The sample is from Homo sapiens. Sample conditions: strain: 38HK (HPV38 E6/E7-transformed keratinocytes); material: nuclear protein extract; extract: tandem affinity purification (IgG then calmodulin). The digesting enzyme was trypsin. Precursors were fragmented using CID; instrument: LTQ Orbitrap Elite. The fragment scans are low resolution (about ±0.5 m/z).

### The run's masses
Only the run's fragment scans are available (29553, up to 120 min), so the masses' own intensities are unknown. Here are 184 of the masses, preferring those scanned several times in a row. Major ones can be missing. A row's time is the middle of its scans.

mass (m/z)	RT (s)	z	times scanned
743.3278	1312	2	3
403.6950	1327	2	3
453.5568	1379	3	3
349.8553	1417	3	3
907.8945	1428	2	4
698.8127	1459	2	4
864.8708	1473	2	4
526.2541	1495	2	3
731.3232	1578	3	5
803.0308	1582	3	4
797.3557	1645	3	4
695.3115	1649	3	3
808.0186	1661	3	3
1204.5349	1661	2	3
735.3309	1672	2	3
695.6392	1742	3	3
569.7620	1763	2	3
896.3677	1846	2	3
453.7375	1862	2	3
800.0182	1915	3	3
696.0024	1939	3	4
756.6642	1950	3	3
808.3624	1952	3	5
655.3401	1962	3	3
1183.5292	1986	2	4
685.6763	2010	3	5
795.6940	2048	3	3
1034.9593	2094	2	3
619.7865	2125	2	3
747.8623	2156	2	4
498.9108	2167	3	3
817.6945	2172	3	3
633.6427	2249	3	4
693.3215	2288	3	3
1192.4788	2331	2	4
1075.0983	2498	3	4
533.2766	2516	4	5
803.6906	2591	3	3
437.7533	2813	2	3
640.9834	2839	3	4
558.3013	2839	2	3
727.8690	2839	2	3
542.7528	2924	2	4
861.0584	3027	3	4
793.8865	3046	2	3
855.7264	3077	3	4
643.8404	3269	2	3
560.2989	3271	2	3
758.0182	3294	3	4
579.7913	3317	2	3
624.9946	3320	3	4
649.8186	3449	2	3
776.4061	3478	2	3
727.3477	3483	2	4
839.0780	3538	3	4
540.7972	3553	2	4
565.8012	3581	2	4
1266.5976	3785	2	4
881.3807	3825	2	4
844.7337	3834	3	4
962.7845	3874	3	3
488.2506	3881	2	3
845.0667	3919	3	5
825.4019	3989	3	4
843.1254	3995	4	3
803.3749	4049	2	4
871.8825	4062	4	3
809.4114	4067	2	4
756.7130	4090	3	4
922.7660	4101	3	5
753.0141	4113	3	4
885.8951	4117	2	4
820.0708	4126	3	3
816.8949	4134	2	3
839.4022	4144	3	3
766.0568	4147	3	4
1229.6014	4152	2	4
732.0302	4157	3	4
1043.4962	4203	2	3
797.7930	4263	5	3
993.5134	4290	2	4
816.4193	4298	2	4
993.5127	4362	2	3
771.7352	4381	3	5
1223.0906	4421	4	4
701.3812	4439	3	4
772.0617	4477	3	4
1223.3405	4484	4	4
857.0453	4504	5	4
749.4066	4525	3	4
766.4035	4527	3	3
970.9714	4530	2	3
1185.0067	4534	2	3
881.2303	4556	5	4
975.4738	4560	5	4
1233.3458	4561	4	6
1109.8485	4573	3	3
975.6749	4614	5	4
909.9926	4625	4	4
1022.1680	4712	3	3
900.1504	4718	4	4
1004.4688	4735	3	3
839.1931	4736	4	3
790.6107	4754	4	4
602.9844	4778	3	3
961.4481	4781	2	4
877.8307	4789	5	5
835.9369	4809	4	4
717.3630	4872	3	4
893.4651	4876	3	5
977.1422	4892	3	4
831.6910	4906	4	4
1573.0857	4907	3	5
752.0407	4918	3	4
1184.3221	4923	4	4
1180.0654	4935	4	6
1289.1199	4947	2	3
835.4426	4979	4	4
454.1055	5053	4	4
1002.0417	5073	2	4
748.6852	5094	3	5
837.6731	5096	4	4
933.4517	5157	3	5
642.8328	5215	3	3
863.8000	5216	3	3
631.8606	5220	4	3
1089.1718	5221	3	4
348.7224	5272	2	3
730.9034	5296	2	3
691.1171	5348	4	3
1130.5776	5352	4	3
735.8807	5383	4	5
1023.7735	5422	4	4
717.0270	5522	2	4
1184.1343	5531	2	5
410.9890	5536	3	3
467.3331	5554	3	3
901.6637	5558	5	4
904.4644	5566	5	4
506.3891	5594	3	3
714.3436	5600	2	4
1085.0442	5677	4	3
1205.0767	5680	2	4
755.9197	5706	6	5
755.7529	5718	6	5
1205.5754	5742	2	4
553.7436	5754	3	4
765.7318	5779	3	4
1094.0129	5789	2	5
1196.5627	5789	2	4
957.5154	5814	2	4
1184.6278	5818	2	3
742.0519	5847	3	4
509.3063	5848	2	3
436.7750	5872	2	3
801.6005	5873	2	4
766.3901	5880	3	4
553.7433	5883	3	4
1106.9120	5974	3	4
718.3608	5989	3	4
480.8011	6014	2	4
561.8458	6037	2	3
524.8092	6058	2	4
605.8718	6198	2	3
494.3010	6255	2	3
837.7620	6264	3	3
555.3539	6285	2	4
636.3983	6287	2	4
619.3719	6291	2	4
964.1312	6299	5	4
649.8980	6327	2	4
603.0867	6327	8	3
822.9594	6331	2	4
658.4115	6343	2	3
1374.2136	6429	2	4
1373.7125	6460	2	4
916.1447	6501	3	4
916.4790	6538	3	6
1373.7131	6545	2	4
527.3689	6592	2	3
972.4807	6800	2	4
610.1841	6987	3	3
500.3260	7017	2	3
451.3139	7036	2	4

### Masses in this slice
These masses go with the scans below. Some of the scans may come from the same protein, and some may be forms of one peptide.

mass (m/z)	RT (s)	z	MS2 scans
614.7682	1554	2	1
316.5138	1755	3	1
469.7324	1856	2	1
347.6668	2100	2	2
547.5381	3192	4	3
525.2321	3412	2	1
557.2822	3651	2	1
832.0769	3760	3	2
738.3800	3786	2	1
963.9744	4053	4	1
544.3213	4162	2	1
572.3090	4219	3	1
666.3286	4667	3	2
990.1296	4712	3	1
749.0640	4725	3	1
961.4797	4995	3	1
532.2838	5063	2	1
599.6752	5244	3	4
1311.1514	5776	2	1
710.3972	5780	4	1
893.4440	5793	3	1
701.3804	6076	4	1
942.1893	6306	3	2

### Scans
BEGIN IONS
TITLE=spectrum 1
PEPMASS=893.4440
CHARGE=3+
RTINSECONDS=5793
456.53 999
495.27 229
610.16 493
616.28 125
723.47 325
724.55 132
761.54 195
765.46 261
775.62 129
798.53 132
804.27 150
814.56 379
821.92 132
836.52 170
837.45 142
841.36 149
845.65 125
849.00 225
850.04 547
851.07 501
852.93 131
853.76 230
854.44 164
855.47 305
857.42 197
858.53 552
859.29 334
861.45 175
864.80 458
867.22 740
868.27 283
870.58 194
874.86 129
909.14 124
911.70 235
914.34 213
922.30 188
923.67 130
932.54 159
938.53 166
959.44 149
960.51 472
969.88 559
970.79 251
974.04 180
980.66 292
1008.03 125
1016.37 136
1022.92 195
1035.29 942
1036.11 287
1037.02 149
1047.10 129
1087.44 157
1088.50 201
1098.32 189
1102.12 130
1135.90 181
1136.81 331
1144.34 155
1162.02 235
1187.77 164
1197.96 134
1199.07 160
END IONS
Suggested sequence: (cam)-AQDIEAGDGTTSVVIIAGSLLDSC(cam)TK
Posterior probability: 0.40
Other possibilities: something unlisted (0.60)
Assignments: 1035.29 (b21++), 969.88 (b20-H2O++), 850.04 (b17++), 610.16 (y5), 814.56 (b16++), 723.47 (y6), 980.66 (y9), 911.70 (y18++), 495.27 (y4), 914.34 (b9), 857.42 (b8), 922.30 (b19++), 836.52 (y7), 724.55 (y6 M+1), 923.67 (y8)

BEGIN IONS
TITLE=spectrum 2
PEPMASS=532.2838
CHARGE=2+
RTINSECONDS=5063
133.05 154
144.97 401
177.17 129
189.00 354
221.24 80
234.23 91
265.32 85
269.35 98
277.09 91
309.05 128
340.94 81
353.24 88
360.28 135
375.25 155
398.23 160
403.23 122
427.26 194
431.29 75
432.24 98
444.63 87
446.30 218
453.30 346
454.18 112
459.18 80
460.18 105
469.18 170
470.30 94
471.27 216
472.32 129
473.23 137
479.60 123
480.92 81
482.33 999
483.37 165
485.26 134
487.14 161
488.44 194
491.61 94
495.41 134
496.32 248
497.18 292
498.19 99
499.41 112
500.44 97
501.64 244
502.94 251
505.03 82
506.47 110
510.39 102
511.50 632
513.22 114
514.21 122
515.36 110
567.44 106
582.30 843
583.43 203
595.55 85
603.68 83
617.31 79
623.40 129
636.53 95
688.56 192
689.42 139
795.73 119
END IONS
Suggested sequence: (carb)-MSLWGLVSK
Posterior probability: 0.25
Other possibilities: something unlisted (0.75)
Assignments: 446.30 (y4), 375.25 (b3), 234.23 (y2)

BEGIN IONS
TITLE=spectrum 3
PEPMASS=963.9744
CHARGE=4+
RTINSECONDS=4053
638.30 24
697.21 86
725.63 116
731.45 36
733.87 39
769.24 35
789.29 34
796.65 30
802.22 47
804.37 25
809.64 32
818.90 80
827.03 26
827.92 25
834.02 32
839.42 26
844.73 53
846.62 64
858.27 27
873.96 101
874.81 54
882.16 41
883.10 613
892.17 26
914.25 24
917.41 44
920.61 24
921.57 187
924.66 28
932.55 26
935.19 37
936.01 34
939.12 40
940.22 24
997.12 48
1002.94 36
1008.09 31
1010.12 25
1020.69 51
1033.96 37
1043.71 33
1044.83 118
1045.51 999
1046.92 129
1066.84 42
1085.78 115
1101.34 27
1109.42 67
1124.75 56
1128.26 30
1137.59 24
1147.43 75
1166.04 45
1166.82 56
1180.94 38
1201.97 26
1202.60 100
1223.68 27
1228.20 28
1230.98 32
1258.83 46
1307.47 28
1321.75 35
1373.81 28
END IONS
Suggested sequence: no confident match

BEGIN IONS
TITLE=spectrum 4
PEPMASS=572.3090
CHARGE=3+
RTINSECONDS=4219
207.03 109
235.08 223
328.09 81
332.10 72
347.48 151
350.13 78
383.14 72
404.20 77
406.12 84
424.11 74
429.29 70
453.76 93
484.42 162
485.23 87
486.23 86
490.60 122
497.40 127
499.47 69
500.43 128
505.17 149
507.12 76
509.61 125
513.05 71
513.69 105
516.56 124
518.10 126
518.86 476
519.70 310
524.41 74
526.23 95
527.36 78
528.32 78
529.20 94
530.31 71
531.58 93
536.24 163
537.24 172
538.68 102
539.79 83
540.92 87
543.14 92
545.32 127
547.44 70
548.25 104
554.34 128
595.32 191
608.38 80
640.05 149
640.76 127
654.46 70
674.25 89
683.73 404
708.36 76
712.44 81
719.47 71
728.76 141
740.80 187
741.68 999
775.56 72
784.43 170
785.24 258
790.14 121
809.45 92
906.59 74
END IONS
Suggested sequence: FSDSEIGGITIAHVIR
Posterior probability: 0.99
Other possibilities: none found
Assignments: 518.86 (y10++), 683.73 (y13++), 235.08 (b2), 595.32 (y5), 740.80 (y14++), 784.43 (y15++), 640.05 (y12++), 490.60 (y9++), 207.03 (a2), 548.25 (b5-H2O), 453.76 (b9++), 809.45 (y7), 350.13 (b3), 524.41 (y4), 906.59 (b9), 332.10 (b3-H2O)

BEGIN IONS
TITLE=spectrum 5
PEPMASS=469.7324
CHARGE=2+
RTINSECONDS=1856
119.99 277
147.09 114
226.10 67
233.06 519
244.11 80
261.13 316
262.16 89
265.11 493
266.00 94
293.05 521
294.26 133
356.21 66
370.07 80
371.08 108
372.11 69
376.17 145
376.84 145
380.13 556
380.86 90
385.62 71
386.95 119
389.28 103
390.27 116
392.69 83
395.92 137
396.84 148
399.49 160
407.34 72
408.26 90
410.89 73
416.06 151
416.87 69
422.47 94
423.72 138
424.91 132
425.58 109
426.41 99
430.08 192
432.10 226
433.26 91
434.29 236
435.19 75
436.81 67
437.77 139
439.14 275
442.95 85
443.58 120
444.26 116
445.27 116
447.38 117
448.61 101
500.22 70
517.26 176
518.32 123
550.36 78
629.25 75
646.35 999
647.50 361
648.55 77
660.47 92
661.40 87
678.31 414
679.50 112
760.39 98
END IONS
Suggested sequence: QYEEKNK
Posterior probability: 0.95
Other possibilities: none found
Assignments: 678.31 (b5), 261.13 (y2), 147.09 (y1), 679.50 (b5 M+1), 389.28 (y3), 244.11 (y2-NH3), 550.36 (b4), 629.25 (y5-H2O), 500.22 (y4-H2O)

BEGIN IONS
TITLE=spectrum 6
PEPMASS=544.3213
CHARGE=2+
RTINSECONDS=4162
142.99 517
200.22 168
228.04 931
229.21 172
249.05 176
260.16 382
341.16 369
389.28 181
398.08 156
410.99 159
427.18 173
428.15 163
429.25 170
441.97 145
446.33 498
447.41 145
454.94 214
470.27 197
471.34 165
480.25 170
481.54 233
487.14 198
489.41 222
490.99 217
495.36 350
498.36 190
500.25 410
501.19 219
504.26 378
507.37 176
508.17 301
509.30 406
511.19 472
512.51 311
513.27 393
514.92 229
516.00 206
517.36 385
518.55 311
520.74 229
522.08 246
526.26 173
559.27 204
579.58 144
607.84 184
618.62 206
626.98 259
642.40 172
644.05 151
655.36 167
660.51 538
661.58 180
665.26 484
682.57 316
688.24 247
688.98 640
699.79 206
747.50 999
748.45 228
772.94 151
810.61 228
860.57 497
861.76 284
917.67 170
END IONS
Suggested sequence: (cam)-LGLSTLGELK
Posterior probability: 0.90
Other possibilities: none found
Assignments: 747.50 (y7), 228.04 (b2), 660.51 (y6), 142.99 (a1), 446.33 (y4), 860.57 (y8), 260.16 (y2), 341.16 (b3), 861.76 (y8 M+1), 748.45 (y7 M+1), 810.61 (b8-H2O), 559.27 (y5), 389.28 (y3), 661.58 (y6 M+1), 642.40 (b6), 917.67 (y9), 429.25 (y4-NH3), 200.22 (a2), 447.41 (y4 M+1)

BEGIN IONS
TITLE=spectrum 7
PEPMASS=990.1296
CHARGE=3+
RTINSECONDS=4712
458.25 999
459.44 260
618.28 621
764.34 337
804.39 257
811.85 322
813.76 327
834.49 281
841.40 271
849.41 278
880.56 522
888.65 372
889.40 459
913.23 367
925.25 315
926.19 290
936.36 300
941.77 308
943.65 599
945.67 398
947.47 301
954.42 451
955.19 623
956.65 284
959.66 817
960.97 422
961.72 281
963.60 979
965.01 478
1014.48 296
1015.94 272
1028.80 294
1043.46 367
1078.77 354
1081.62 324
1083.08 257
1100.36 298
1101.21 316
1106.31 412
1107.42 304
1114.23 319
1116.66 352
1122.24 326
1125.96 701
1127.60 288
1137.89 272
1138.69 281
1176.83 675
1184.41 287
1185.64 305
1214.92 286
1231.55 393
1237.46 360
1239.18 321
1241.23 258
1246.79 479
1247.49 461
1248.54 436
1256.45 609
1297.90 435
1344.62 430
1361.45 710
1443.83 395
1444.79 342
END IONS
Suggested sequence: EADGTEGVDEDIIVTQSQTNFTC(cam)PITK
Posterior probability: 0.90
Other possibilities: none found
Assignments: 458.25 (y4), 1361.45 (b25++), 1125.96 (b21++), 618.28 (y5), 1256.45 (b23++), 880.56 (b17++), 1344.62 (b13), 1443.83 (b14), 1231.55 (b12), 1444.79 (b14 M+1), 1081.62 (y9), 1100.36 (b11-H2O), 849.41 (y7-NH3), 459.44 (y4 M+1), 804.39 (y14-NH3++ or y14-H2O++)

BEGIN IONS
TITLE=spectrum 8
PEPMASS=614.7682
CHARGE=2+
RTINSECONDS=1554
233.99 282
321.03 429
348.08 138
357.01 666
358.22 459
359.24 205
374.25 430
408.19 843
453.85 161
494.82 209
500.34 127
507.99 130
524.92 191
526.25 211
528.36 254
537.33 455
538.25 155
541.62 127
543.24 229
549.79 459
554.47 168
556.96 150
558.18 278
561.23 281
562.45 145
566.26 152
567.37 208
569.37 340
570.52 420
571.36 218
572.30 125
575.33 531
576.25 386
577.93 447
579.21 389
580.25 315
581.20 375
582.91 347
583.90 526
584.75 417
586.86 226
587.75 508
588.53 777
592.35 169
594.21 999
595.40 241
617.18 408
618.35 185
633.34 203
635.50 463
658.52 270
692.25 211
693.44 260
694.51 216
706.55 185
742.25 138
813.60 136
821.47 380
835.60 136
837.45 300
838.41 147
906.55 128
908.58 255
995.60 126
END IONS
Suggested sequence: (carb)-SSSSGSVGESSSK
Posterior probability: 0.90
Other possibilities: none found
Assignments: 594.21 (y6), 408.19 (y4), 635.50 (b7), 549.79 (y12++), 537.33 (y5), 374.25 (b4-H2O), 321.03 (y3), 821.47 (b9), 837.45 (y9), 233.99 (y2), 693.44 (y7), 908.58 (b10), 595.40 (y6 M+1), 692.25 (b8), 538.25 (y5 M+1), 838.41 (y9 M+1), 995.60 (b11)

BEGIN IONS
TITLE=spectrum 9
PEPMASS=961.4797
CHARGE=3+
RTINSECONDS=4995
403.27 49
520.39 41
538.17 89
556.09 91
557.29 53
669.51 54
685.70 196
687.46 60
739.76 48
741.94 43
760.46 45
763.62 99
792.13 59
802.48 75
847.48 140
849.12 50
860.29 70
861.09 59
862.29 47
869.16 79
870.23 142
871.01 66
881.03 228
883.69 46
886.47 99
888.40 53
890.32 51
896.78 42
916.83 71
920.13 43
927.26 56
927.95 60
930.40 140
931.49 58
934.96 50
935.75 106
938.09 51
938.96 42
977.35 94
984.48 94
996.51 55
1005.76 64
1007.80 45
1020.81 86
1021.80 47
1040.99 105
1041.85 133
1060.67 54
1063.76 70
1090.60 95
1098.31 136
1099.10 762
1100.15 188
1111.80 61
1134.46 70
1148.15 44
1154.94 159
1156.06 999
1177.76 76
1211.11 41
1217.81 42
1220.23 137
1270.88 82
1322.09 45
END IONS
Suggested sequence: no reliable match

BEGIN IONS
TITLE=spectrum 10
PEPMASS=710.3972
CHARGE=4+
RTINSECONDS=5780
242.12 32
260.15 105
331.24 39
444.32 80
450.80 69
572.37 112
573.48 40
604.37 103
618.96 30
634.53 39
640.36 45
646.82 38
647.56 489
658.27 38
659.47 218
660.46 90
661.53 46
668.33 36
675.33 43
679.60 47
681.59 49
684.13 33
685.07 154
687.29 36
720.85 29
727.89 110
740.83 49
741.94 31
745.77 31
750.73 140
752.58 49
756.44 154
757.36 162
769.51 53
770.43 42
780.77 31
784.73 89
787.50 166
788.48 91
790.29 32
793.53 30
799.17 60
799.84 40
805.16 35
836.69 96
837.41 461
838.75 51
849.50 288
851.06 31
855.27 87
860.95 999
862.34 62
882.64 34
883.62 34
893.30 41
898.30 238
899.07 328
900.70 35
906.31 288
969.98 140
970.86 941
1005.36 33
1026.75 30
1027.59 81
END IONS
Suggested sequence: none found

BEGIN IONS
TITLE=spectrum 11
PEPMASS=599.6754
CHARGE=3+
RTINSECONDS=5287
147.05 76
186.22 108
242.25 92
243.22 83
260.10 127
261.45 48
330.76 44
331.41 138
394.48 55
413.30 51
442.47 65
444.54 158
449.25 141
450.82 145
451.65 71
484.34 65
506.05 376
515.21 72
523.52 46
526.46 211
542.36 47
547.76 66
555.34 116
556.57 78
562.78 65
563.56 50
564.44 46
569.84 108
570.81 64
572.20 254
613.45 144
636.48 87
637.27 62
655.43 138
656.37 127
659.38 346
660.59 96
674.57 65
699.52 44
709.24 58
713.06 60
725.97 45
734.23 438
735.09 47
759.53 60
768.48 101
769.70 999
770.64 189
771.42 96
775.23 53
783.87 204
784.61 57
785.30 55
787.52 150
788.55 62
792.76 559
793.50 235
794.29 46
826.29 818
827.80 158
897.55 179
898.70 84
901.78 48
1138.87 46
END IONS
Suggested sequence: NVQALEIELQSQLALK
Posterior probability: 0.99
Other possibilities: none found
Assignments: 769.70 (b14++), 826.29 (b15++), 792.76 (y14++), 734.23 (b13++), 506.05 (b9++), 659.38 (y6), 572.20 (y10++), 526.46 (b5), 897.55 (b8), 444.54 (y4), 787.52 (y7), 450.82 (y8++), 613.45 (b11++), 449.25 (b8++), 655.43 (b6), 331.41 (y3), 260.10 (y2), 555.34 (y5-NH3), 569.84 (b10++), 186.22 (a2), 768.48 (b7), 242.25 (y2-H2O), 636.48 (y11++), 898.70 (b8 M+1), 147.05 (y1), 788.55 (y7 M+1), 394.48 (y7++), 413.30 (b4), 1138.87 (b10)

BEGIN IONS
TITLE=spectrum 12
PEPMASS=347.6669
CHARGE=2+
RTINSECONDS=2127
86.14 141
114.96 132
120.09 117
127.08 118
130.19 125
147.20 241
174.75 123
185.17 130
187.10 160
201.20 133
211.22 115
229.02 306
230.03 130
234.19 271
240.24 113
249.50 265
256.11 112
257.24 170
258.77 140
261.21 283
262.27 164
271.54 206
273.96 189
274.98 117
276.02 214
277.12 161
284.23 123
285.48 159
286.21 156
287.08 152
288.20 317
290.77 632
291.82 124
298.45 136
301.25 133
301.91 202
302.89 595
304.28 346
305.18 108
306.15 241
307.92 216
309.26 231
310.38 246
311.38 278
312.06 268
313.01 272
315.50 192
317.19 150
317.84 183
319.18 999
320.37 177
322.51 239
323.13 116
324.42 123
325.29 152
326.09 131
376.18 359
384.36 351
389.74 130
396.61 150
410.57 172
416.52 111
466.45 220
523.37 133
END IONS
Suggested sequence: GGNFSGR
Posterior probability: 0.60
Other possibilities: something unlisted (0.40)
Assignments: 319.18 (y3), 290.77 (y5++), 376.18 (b4), 229.02 (b3), 201.20 (a3), 114.96 (b2), 120.09 (imm F)

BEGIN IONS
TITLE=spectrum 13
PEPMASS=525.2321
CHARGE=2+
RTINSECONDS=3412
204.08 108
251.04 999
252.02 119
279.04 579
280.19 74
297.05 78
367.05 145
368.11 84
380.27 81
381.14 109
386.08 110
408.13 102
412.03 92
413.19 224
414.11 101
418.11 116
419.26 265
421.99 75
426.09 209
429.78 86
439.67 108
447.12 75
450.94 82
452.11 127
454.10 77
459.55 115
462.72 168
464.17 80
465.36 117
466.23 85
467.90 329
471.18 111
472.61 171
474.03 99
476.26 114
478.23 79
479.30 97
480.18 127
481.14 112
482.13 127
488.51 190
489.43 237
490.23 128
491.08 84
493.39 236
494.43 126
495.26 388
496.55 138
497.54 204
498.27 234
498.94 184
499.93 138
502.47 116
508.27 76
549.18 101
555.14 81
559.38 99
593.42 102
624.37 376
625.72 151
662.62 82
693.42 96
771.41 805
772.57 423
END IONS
Suggested sequence: DYFEQYGK
Posterior probability: 0.99
Other possibilities: none found
Assignments: 251.04 (a2), 771.41 (y6), 279.04 (b2), 772.57 (y6 M+1), 495.26 (y4), 624.37 (y5), 467.90 (y7++), 426.09 (b3), 367.05 (y3), 204.08 (y2), 408.13 (b3-H2O), 555.14 (b4), 478.23 (y4-NH3)

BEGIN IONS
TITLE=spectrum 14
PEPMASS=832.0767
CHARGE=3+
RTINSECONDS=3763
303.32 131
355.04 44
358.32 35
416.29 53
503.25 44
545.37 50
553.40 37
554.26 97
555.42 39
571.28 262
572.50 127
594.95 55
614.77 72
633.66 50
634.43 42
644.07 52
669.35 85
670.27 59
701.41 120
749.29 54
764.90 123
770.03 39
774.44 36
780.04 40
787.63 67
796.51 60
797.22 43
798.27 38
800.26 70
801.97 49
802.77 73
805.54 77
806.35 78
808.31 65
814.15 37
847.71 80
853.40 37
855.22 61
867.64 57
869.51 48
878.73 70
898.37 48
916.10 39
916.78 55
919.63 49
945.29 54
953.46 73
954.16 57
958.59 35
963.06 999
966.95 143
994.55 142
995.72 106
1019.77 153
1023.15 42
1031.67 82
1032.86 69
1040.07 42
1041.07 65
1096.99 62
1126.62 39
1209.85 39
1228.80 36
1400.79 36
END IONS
Suggested sequence: QNSQLPAQVQN(deam)GPSQEELEIQR
Posterior probability: 0.95
Other possibilities: none found
Assignments: 571.28 (b5), 303.32 (y2), 764.90 (y13++), 554.26 (b5-NH3), 878.73 (y15++), 787.63 (y6), 867.64 (b8), 916.78 (y7), 416.29 (y3), 545.37 (y4), 555.42 (b5-NH3 M+1), 1209.85 (b11), 1126.62 (y20++), 553.40 (b5-H2O), 1400.79 (y12), 1228.80 (y10)

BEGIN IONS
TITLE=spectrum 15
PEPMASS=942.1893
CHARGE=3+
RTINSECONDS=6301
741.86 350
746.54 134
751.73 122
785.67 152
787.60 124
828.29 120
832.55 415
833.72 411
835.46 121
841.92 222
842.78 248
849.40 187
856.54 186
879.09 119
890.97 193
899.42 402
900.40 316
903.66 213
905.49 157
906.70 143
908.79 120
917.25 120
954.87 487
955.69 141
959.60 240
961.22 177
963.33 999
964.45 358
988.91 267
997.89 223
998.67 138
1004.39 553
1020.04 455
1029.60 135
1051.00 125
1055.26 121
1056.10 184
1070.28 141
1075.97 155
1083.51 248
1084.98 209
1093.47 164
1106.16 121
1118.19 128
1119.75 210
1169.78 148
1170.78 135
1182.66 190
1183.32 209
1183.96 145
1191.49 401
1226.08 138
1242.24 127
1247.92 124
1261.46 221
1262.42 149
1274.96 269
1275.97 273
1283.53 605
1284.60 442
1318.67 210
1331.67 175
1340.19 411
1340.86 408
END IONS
Suggested sequence: unidentified

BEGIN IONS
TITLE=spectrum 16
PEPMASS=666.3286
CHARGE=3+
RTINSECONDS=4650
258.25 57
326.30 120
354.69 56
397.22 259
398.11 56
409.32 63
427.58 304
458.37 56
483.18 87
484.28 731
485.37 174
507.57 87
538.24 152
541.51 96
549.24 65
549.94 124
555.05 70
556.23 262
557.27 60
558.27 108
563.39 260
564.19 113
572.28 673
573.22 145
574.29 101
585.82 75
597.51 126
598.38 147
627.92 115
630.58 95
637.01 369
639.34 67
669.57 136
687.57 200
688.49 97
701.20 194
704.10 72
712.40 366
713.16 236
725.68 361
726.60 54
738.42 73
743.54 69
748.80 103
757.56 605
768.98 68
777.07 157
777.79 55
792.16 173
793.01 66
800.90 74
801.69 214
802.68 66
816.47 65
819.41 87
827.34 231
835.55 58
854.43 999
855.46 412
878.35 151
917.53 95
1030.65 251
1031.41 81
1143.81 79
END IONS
Suggested sequence: ELTTEIDNNIEQISSYK
Posterior probability: 0.99
Other possibilities: none found
Assignments: 854.43 (y7), 484.28 (y4), 572.28 (b10++), 757.56 (b13++), 855.46 (y7 M+1), 637.01 (b11++), 712.40 (y12++), 725.68 (y6), 563.39 (b10-H2O++), 397.22 (y3), 1030.65 (b9), 827.34 (y14++), 687.57 (b6), 701.20 (b12++), 485.37 (y4 M+1), 792.16 (b14-H2O++), 777.07 (y13++), 878.35 (y15++), 598.38 (y10++), 669.57 (b6-H2O), 597.51 (y5), 326.30 (b3-H2O), 627.92 (b11-H2O++), 688.49 (b6 M+1), 541.51 (y9++), 1143.81 (b10), 800.90 (b14++), 835.55 (b15-H2O++), 398.11 (y3 M+1), 726.60 (y6 M+1)

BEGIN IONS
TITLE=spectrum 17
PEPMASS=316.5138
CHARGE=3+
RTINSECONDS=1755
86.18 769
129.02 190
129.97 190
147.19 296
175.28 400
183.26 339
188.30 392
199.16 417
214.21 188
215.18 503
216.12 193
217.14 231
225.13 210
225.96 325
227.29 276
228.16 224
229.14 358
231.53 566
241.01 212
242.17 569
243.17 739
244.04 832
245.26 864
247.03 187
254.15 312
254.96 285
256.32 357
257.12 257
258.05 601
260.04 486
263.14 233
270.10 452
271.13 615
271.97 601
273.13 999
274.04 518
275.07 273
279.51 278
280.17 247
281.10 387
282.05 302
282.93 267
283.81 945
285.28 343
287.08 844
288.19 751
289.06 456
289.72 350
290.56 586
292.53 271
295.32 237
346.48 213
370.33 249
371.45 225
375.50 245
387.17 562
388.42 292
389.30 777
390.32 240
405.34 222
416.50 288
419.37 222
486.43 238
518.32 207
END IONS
Suggested sequence: TRLDSSIR
Posterior probability: 0.98
Other possibilities: none found
Assignments: 287.08 (b5++), 86.18 (imm L/I), 258.05 (b2), 231.53 (y4++), 387.17 (b7++), 175.28 (y1)

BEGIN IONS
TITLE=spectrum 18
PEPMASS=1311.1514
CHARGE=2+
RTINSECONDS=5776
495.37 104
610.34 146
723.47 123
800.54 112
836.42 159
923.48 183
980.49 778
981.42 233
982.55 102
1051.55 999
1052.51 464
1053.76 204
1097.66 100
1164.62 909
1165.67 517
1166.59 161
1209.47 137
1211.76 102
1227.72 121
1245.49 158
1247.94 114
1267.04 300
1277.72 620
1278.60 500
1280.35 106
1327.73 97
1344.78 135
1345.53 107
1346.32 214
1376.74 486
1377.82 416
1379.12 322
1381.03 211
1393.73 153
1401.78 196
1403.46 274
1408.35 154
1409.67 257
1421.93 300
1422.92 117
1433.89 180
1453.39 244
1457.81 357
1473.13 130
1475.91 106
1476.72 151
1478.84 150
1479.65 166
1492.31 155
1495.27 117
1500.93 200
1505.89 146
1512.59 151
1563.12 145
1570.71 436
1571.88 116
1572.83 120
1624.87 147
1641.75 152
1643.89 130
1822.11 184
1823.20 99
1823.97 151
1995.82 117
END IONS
Suggested sequence: AQDIEAGDGTTSVVIIAGSLLDSC(cam)TK
Posterior probability: 0.99
Other possibilities: none found
Assignments: 1051.55 (y10), 1164.62 (y11), 980.49 (y9), 1277.72 (y12), 1165.67 (y11 M+1), 1278.60 (y12 M+1), 1376.74 (y13), 1052.51 (y10 M+1), 1570.71 (b16), 1377.82 (y13 M+1), 1457.81 (b15), 981.42 (y9 M+1), 1822.11 (y18), 923.48 (y8), 836.42 (y7), 1245.49 (b13), 1641.75 (b17), 1624.87 (b17-NH3), 610.34 (b6-H2O or y5), 1344.78 (b14), 723.47 (y6), 1571.88 (b16 M+1), 1475.91 (y14), 495.37 (y4), 1211.76 (y24++), 1097.66 (y22++), 1823.20 (y18 M+1)

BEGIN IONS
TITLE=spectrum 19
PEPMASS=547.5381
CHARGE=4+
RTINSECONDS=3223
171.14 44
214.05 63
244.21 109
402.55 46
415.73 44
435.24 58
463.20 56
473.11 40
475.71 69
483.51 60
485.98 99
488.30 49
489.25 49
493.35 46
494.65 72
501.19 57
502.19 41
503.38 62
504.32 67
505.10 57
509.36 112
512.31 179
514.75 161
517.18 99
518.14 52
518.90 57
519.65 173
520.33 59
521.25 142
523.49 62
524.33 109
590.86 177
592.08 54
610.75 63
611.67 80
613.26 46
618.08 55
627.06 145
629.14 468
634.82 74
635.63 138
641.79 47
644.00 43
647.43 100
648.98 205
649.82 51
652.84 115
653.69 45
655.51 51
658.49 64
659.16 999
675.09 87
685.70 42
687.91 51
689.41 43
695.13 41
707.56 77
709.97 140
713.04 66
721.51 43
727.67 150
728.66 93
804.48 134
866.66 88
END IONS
Suggested sequence: LHPRLISLYGGSM(ox)EEMIPK
Posterior probability: 0.30
Other possibilities: LHPRLISLYGGSMEEM(ox)IPK (0.05); something unlisted (0.65)
These differ only in where the modification sits.
Assignments (top candidate): 629.14 (y11++), 648.98 (b17+++), 519.65 (y9++), 244.21 (y2), 504.32 (b4), 488.30 (y4)

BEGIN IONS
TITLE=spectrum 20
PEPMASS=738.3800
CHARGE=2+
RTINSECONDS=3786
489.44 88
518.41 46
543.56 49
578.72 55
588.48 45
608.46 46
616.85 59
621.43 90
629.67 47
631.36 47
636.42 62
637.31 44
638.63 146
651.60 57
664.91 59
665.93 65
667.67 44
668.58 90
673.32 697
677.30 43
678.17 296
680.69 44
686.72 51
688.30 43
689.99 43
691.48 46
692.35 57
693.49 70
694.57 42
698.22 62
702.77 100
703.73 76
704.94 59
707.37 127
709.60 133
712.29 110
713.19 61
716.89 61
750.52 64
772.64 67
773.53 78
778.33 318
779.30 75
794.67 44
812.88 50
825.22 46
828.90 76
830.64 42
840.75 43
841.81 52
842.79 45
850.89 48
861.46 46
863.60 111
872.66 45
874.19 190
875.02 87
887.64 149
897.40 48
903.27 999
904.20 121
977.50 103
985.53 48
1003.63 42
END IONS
Suggested sequence: SLANLNLNNM(ox)LDK
Posterior probability: 0.90
Other possibilities: none found
Assignments: 638.63 (y11++), 863.60 (y7), 977.50 (y8), 489.44 (y8++), 636.42 (y5)

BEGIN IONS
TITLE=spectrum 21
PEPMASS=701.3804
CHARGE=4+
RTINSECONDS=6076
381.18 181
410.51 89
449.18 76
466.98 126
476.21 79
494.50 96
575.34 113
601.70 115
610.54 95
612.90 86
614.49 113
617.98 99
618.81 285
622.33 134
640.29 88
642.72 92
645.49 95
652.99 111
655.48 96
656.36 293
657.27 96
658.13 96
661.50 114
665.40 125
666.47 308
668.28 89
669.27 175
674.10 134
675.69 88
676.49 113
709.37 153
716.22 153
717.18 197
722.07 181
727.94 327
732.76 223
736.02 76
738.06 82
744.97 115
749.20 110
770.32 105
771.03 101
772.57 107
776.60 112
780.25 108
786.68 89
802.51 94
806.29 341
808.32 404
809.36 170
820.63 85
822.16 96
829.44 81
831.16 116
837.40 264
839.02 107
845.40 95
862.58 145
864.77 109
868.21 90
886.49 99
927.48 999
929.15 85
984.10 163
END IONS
Suggested sequence: SEVTELRRVLQGLEIELQSQLSM(ox)K
Posterior probability: 0.99
Other possibilities: none found
Assignments: 927.48 (b16++), 808.32 (b21+++), 806.29 (b14++), 727.94 (b19+++), 656.36 (b11++ or b17+++), 837.40 (y7), 381.18 (y3), 709.37 (y6), 862.58 (b15++), 622.33 (y5), 476.21 (y4-H2O)

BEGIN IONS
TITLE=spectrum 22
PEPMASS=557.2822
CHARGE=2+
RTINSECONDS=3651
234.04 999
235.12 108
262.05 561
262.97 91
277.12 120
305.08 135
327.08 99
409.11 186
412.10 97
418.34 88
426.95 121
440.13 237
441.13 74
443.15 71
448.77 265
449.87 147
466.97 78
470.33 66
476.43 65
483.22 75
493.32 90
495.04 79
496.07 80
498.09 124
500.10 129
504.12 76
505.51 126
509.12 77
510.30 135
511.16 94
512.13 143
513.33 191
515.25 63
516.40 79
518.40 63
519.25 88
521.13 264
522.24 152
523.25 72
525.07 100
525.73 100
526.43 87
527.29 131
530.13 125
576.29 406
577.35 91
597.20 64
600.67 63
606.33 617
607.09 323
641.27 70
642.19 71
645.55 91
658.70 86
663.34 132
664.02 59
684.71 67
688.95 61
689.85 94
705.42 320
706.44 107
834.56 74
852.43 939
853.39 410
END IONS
Suggested sequence: (cam)-GFFEGTIASK
Posterior probability: 0.50
Other possibilities: something unlisted (0.50)
Assignments: 234.04 (a2 or y2), 852.43 (y8), 262.05 (b2), 853.39 (y8 M+1), 576.29 (y6), 705.42 (y7), 409.11 (b3), 305.08 (y3), 706.44 (y7 M+1), 577.35 (y6 M+1), 418.34 (y4), 519.25 (y5)

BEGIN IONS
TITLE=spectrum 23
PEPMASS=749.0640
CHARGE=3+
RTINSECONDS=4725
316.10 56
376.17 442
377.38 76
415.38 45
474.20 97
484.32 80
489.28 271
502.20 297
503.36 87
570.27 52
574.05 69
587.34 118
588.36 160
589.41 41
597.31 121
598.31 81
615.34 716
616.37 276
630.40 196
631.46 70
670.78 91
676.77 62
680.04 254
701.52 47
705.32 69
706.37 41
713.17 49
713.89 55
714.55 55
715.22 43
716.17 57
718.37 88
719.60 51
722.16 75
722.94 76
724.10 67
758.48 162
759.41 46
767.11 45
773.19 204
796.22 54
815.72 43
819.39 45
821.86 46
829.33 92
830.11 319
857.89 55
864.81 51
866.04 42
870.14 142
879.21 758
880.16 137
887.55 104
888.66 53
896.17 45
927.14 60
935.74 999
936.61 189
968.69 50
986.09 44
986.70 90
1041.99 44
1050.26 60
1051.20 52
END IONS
Suggested sequence: (cam)-KLGGTIDDC(cam)ELVEGLVLTQK
Posterior probability: 0.60
Other possibilities: something unlisted (0.40)
Assignments: 935.74 (b17++), 879.21 (b16++), 615.34 (y11++), 376.17 (y3), 489.28 (y4), 680.04 (b12++), 773.19 (b14++), 630.40 (b11++), 758.48 (y7), 588.36 (y5), 870.14 (b16-H2O++), 887.55 (y8), 829.33 (b15++), 888.66 (y8 M+1), 701.52 (y6), 759.41 (y7 M+1), 986.09 (b18++), 589.41 (y5 M+1)

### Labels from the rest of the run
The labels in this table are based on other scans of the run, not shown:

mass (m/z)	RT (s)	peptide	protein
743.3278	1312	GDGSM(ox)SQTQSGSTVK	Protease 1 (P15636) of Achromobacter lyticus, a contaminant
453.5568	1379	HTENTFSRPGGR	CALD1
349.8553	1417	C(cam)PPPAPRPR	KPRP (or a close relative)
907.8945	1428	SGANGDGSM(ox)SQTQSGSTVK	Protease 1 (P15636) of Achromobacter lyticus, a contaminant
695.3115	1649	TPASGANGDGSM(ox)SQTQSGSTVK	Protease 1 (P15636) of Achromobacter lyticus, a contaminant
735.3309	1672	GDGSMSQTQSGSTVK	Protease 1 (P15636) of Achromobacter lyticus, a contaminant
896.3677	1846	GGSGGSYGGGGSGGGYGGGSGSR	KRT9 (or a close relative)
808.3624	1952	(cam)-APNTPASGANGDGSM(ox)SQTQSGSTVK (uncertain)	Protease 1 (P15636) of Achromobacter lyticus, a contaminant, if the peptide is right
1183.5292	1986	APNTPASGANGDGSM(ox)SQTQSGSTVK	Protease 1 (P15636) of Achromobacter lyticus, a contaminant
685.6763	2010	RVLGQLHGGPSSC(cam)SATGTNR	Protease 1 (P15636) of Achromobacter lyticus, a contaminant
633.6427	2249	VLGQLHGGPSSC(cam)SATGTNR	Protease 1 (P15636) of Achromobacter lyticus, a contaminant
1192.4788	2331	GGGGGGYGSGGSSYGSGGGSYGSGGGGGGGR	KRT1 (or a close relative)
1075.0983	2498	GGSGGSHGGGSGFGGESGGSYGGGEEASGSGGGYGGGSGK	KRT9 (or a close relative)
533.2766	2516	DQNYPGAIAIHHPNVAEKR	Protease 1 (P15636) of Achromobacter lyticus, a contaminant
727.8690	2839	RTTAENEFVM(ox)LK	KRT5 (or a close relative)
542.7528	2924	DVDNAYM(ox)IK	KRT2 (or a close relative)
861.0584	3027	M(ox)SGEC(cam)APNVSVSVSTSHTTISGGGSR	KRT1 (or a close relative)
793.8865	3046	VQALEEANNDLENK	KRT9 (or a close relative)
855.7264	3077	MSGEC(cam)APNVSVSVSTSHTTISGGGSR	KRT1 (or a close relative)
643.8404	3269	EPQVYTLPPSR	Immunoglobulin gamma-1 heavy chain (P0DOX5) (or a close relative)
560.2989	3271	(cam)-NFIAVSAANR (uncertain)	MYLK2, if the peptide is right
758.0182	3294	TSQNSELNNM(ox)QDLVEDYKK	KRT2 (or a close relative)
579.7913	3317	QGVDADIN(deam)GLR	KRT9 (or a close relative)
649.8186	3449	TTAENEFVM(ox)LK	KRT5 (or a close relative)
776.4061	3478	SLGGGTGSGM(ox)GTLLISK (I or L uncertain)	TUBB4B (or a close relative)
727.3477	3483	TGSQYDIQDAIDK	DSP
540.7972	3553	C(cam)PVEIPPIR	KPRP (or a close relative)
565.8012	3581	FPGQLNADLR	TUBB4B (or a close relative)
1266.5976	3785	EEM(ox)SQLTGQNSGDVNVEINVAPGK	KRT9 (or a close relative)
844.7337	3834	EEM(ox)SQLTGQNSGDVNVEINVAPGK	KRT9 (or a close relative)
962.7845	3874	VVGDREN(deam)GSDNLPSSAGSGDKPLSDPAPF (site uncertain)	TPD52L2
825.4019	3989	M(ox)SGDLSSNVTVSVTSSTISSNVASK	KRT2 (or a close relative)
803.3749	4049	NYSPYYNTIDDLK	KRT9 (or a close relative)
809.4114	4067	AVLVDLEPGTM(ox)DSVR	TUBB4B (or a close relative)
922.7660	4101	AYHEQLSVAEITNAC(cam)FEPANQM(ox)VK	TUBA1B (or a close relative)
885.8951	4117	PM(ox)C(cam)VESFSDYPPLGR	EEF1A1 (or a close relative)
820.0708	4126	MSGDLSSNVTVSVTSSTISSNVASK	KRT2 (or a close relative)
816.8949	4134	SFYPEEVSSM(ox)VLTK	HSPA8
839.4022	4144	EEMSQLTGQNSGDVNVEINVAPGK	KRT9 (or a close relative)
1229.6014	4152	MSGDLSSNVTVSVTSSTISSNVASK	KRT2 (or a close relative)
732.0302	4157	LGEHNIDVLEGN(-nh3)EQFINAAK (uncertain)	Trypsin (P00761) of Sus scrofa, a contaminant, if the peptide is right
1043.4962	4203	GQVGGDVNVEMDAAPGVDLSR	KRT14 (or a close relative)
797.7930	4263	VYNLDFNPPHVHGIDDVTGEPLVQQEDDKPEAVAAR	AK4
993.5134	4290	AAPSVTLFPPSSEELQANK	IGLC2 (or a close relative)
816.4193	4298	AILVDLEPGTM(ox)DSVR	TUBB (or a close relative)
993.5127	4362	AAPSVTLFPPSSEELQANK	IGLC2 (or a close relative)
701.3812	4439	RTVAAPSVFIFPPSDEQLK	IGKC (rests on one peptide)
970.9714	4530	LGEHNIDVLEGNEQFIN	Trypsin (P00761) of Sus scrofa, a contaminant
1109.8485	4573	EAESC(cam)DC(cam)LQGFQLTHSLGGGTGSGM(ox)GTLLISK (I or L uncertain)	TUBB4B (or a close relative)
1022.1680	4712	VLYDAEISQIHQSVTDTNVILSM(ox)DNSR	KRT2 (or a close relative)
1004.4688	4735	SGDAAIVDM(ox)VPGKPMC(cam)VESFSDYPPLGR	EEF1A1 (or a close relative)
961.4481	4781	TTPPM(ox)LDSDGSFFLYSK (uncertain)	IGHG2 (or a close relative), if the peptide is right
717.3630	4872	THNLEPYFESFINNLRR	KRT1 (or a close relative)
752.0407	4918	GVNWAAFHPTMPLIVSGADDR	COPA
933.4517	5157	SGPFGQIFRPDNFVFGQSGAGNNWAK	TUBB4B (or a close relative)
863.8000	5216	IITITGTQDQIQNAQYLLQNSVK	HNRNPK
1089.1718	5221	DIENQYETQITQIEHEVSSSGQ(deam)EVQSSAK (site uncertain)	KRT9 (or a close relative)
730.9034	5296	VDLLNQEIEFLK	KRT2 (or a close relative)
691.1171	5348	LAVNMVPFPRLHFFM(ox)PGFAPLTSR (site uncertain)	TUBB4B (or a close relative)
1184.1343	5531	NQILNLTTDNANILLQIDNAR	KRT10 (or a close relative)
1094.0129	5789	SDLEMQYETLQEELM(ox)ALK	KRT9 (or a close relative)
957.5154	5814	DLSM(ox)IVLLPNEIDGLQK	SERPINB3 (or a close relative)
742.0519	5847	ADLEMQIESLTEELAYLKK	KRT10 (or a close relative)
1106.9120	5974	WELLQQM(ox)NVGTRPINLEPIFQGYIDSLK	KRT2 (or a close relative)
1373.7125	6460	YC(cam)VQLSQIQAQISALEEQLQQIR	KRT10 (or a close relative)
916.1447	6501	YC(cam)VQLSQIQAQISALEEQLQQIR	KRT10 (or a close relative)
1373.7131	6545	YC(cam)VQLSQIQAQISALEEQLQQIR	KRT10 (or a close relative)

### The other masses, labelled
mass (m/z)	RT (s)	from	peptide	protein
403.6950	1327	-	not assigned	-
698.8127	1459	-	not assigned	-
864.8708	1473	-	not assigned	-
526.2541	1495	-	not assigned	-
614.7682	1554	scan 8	(carb)-SSSSGSVGESSSK	KRT10 (or a close relative)
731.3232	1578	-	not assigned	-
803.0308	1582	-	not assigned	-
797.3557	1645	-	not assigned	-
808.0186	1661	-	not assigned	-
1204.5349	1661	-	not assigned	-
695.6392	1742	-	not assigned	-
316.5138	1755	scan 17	TRLDSSIR	IQGAP1
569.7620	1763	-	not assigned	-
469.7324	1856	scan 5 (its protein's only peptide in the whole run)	QYEEKNK	LRRFIP1 (rests on one peptide)
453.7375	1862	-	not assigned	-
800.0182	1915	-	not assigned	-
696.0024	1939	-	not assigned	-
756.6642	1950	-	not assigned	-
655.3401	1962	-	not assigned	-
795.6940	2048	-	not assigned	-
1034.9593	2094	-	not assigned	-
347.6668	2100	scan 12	GGNFSGR (uncertain)	-
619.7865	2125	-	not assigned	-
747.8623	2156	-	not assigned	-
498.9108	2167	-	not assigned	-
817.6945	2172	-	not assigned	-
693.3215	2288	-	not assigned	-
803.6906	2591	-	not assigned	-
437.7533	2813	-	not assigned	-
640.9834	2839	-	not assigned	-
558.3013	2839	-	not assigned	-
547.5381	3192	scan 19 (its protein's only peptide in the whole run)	LHPRLISLYGGSM(ox)EEMIPK (only a guess)	CERKL, if the peptide is right (rests on one peptide)
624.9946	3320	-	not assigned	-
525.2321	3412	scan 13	DYFEQYGK	HNRNPA1 (or a close relative)
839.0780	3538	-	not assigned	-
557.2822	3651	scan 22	(cam)-GFFEGTIASK (uncertain)	COPA, if the peptide is right
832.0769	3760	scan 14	QNSQLPAQVQN(deam)GPSQEELEIQR	ENAH
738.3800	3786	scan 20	SLANLNLNNM(ox)LDK	ZFP36L2
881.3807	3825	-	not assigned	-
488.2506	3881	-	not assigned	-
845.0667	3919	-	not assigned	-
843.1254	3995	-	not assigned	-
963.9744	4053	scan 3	not assigned	-
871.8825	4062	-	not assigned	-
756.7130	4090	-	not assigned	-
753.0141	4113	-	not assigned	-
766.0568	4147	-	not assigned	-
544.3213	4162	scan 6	(cam)-LGLSTLGELK	TPD52L2
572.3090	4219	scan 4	FSDSEIGGITIAHVIR	STAT6
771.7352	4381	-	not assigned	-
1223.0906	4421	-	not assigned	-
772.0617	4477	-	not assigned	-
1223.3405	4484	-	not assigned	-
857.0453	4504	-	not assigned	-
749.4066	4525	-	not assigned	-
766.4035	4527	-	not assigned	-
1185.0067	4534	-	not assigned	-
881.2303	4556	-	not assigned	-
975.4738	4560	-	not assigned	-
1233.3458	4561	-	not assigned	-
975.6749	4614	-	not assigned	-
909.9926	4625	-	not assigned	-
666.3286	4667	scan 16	ELTTEIDNNIEQISSYK	KRT10 (or a close relative)
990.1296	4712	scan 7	EADGTEGVDEDIIVTQSQTNFTC(cam)PITK	NSMCE2
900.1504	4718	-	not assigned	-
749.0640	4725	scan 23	(cam)-KLGGTIDDC(cam)ELVEGLVLTQK (uncertain)	CCT4, if the peptide is right
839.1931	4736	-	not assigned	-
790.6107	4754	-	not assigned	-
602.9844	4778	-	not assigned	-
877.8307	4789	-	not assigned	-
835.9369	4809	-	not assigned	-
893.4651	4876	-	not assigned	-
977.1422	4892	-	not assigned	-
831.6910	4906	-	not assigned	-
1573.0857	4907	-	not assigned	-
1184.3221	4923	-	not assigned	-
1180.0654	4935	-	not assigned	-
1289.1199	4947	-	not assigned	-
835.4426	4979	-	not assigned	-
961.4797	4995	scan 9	not assigned	-
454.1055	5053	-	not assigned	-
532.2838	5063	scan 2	(carb)-MSLWGLVSK (only a guess)	STAT6, if the peptide is right
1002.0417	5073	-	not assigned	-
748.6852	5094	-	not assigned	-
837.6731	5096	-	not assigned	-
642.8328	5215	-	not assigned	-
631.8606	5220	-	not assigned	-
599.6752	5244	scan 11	NVQALEIELQSQLALK	KRT10 (or a close relative)
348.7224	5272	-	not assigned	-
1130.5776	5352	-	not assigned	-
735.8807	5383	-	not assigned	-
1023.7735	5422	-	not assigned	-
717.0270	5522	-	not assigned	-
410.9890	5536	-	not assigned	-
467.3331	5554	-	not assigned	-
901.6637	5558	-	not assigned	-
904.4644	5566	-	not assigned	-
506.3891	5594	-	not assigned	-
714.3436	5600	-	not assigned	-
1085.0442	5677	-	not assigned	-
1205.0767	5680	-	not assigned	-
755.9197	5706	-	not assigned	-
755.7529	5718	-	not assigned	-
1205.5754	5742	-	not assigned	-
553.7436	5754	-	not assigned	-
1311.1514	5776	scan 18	AQDIEAGDGTTSVVIIAGSLLDSC(cam)TK	CCT4
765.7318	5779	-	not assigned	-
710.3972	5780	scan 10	not assigned	-
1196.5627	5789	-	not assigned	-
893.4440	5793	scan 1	(cam)-AQDIEAGDGTTSVVIIAGSLLDSC(cam)TK (only a guess)	CCT4, if the peptide is right
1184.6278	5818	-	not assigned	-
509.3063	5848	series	likely a PEG-type polymer or detergent, one of a series with steps of C2H4O	-
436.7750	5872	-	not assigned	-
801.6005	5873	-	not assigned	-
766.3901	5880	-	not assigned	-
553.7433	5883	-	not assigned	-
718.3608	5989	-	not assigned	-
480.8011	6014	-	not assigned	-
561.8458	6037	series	likely a PEG-type polymer or detergent, one of a series with steps of C2H4O	-
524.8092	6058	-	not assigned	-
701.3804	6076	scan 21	SEVTELRRVLQGLEIELQSQLSM(ox)K	KRT16 (or a close relative)
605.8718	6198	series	likely a PEG-type polymer or detergent, one of a series with steps of C2H4O	-
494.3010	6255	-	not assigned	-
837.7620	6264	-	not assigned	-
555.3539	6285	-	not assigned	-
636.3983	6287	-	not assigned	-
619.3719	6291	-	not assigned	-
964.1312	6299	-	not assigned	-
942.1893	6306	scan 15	not assigned	-
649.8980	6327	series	likely a PEG-type polymer or detergent, one of a series with steps of C2H4O	-
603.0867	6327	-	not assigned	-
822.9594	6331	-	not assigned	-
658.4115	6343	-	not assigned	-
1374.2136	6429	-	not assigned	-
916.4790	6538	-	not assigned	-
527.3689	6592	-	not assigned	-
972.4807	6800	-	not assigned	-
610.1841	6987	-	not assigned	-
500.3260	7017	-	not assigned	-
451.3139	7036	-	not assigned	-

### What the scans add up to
- Scans 8, 11 and 16: 3 peptides of Keratin, type I cytoskeletal 10 (KRT10, P13645). These scans cover residues 346-362, 371-386 and 568-580 of its 584 residues.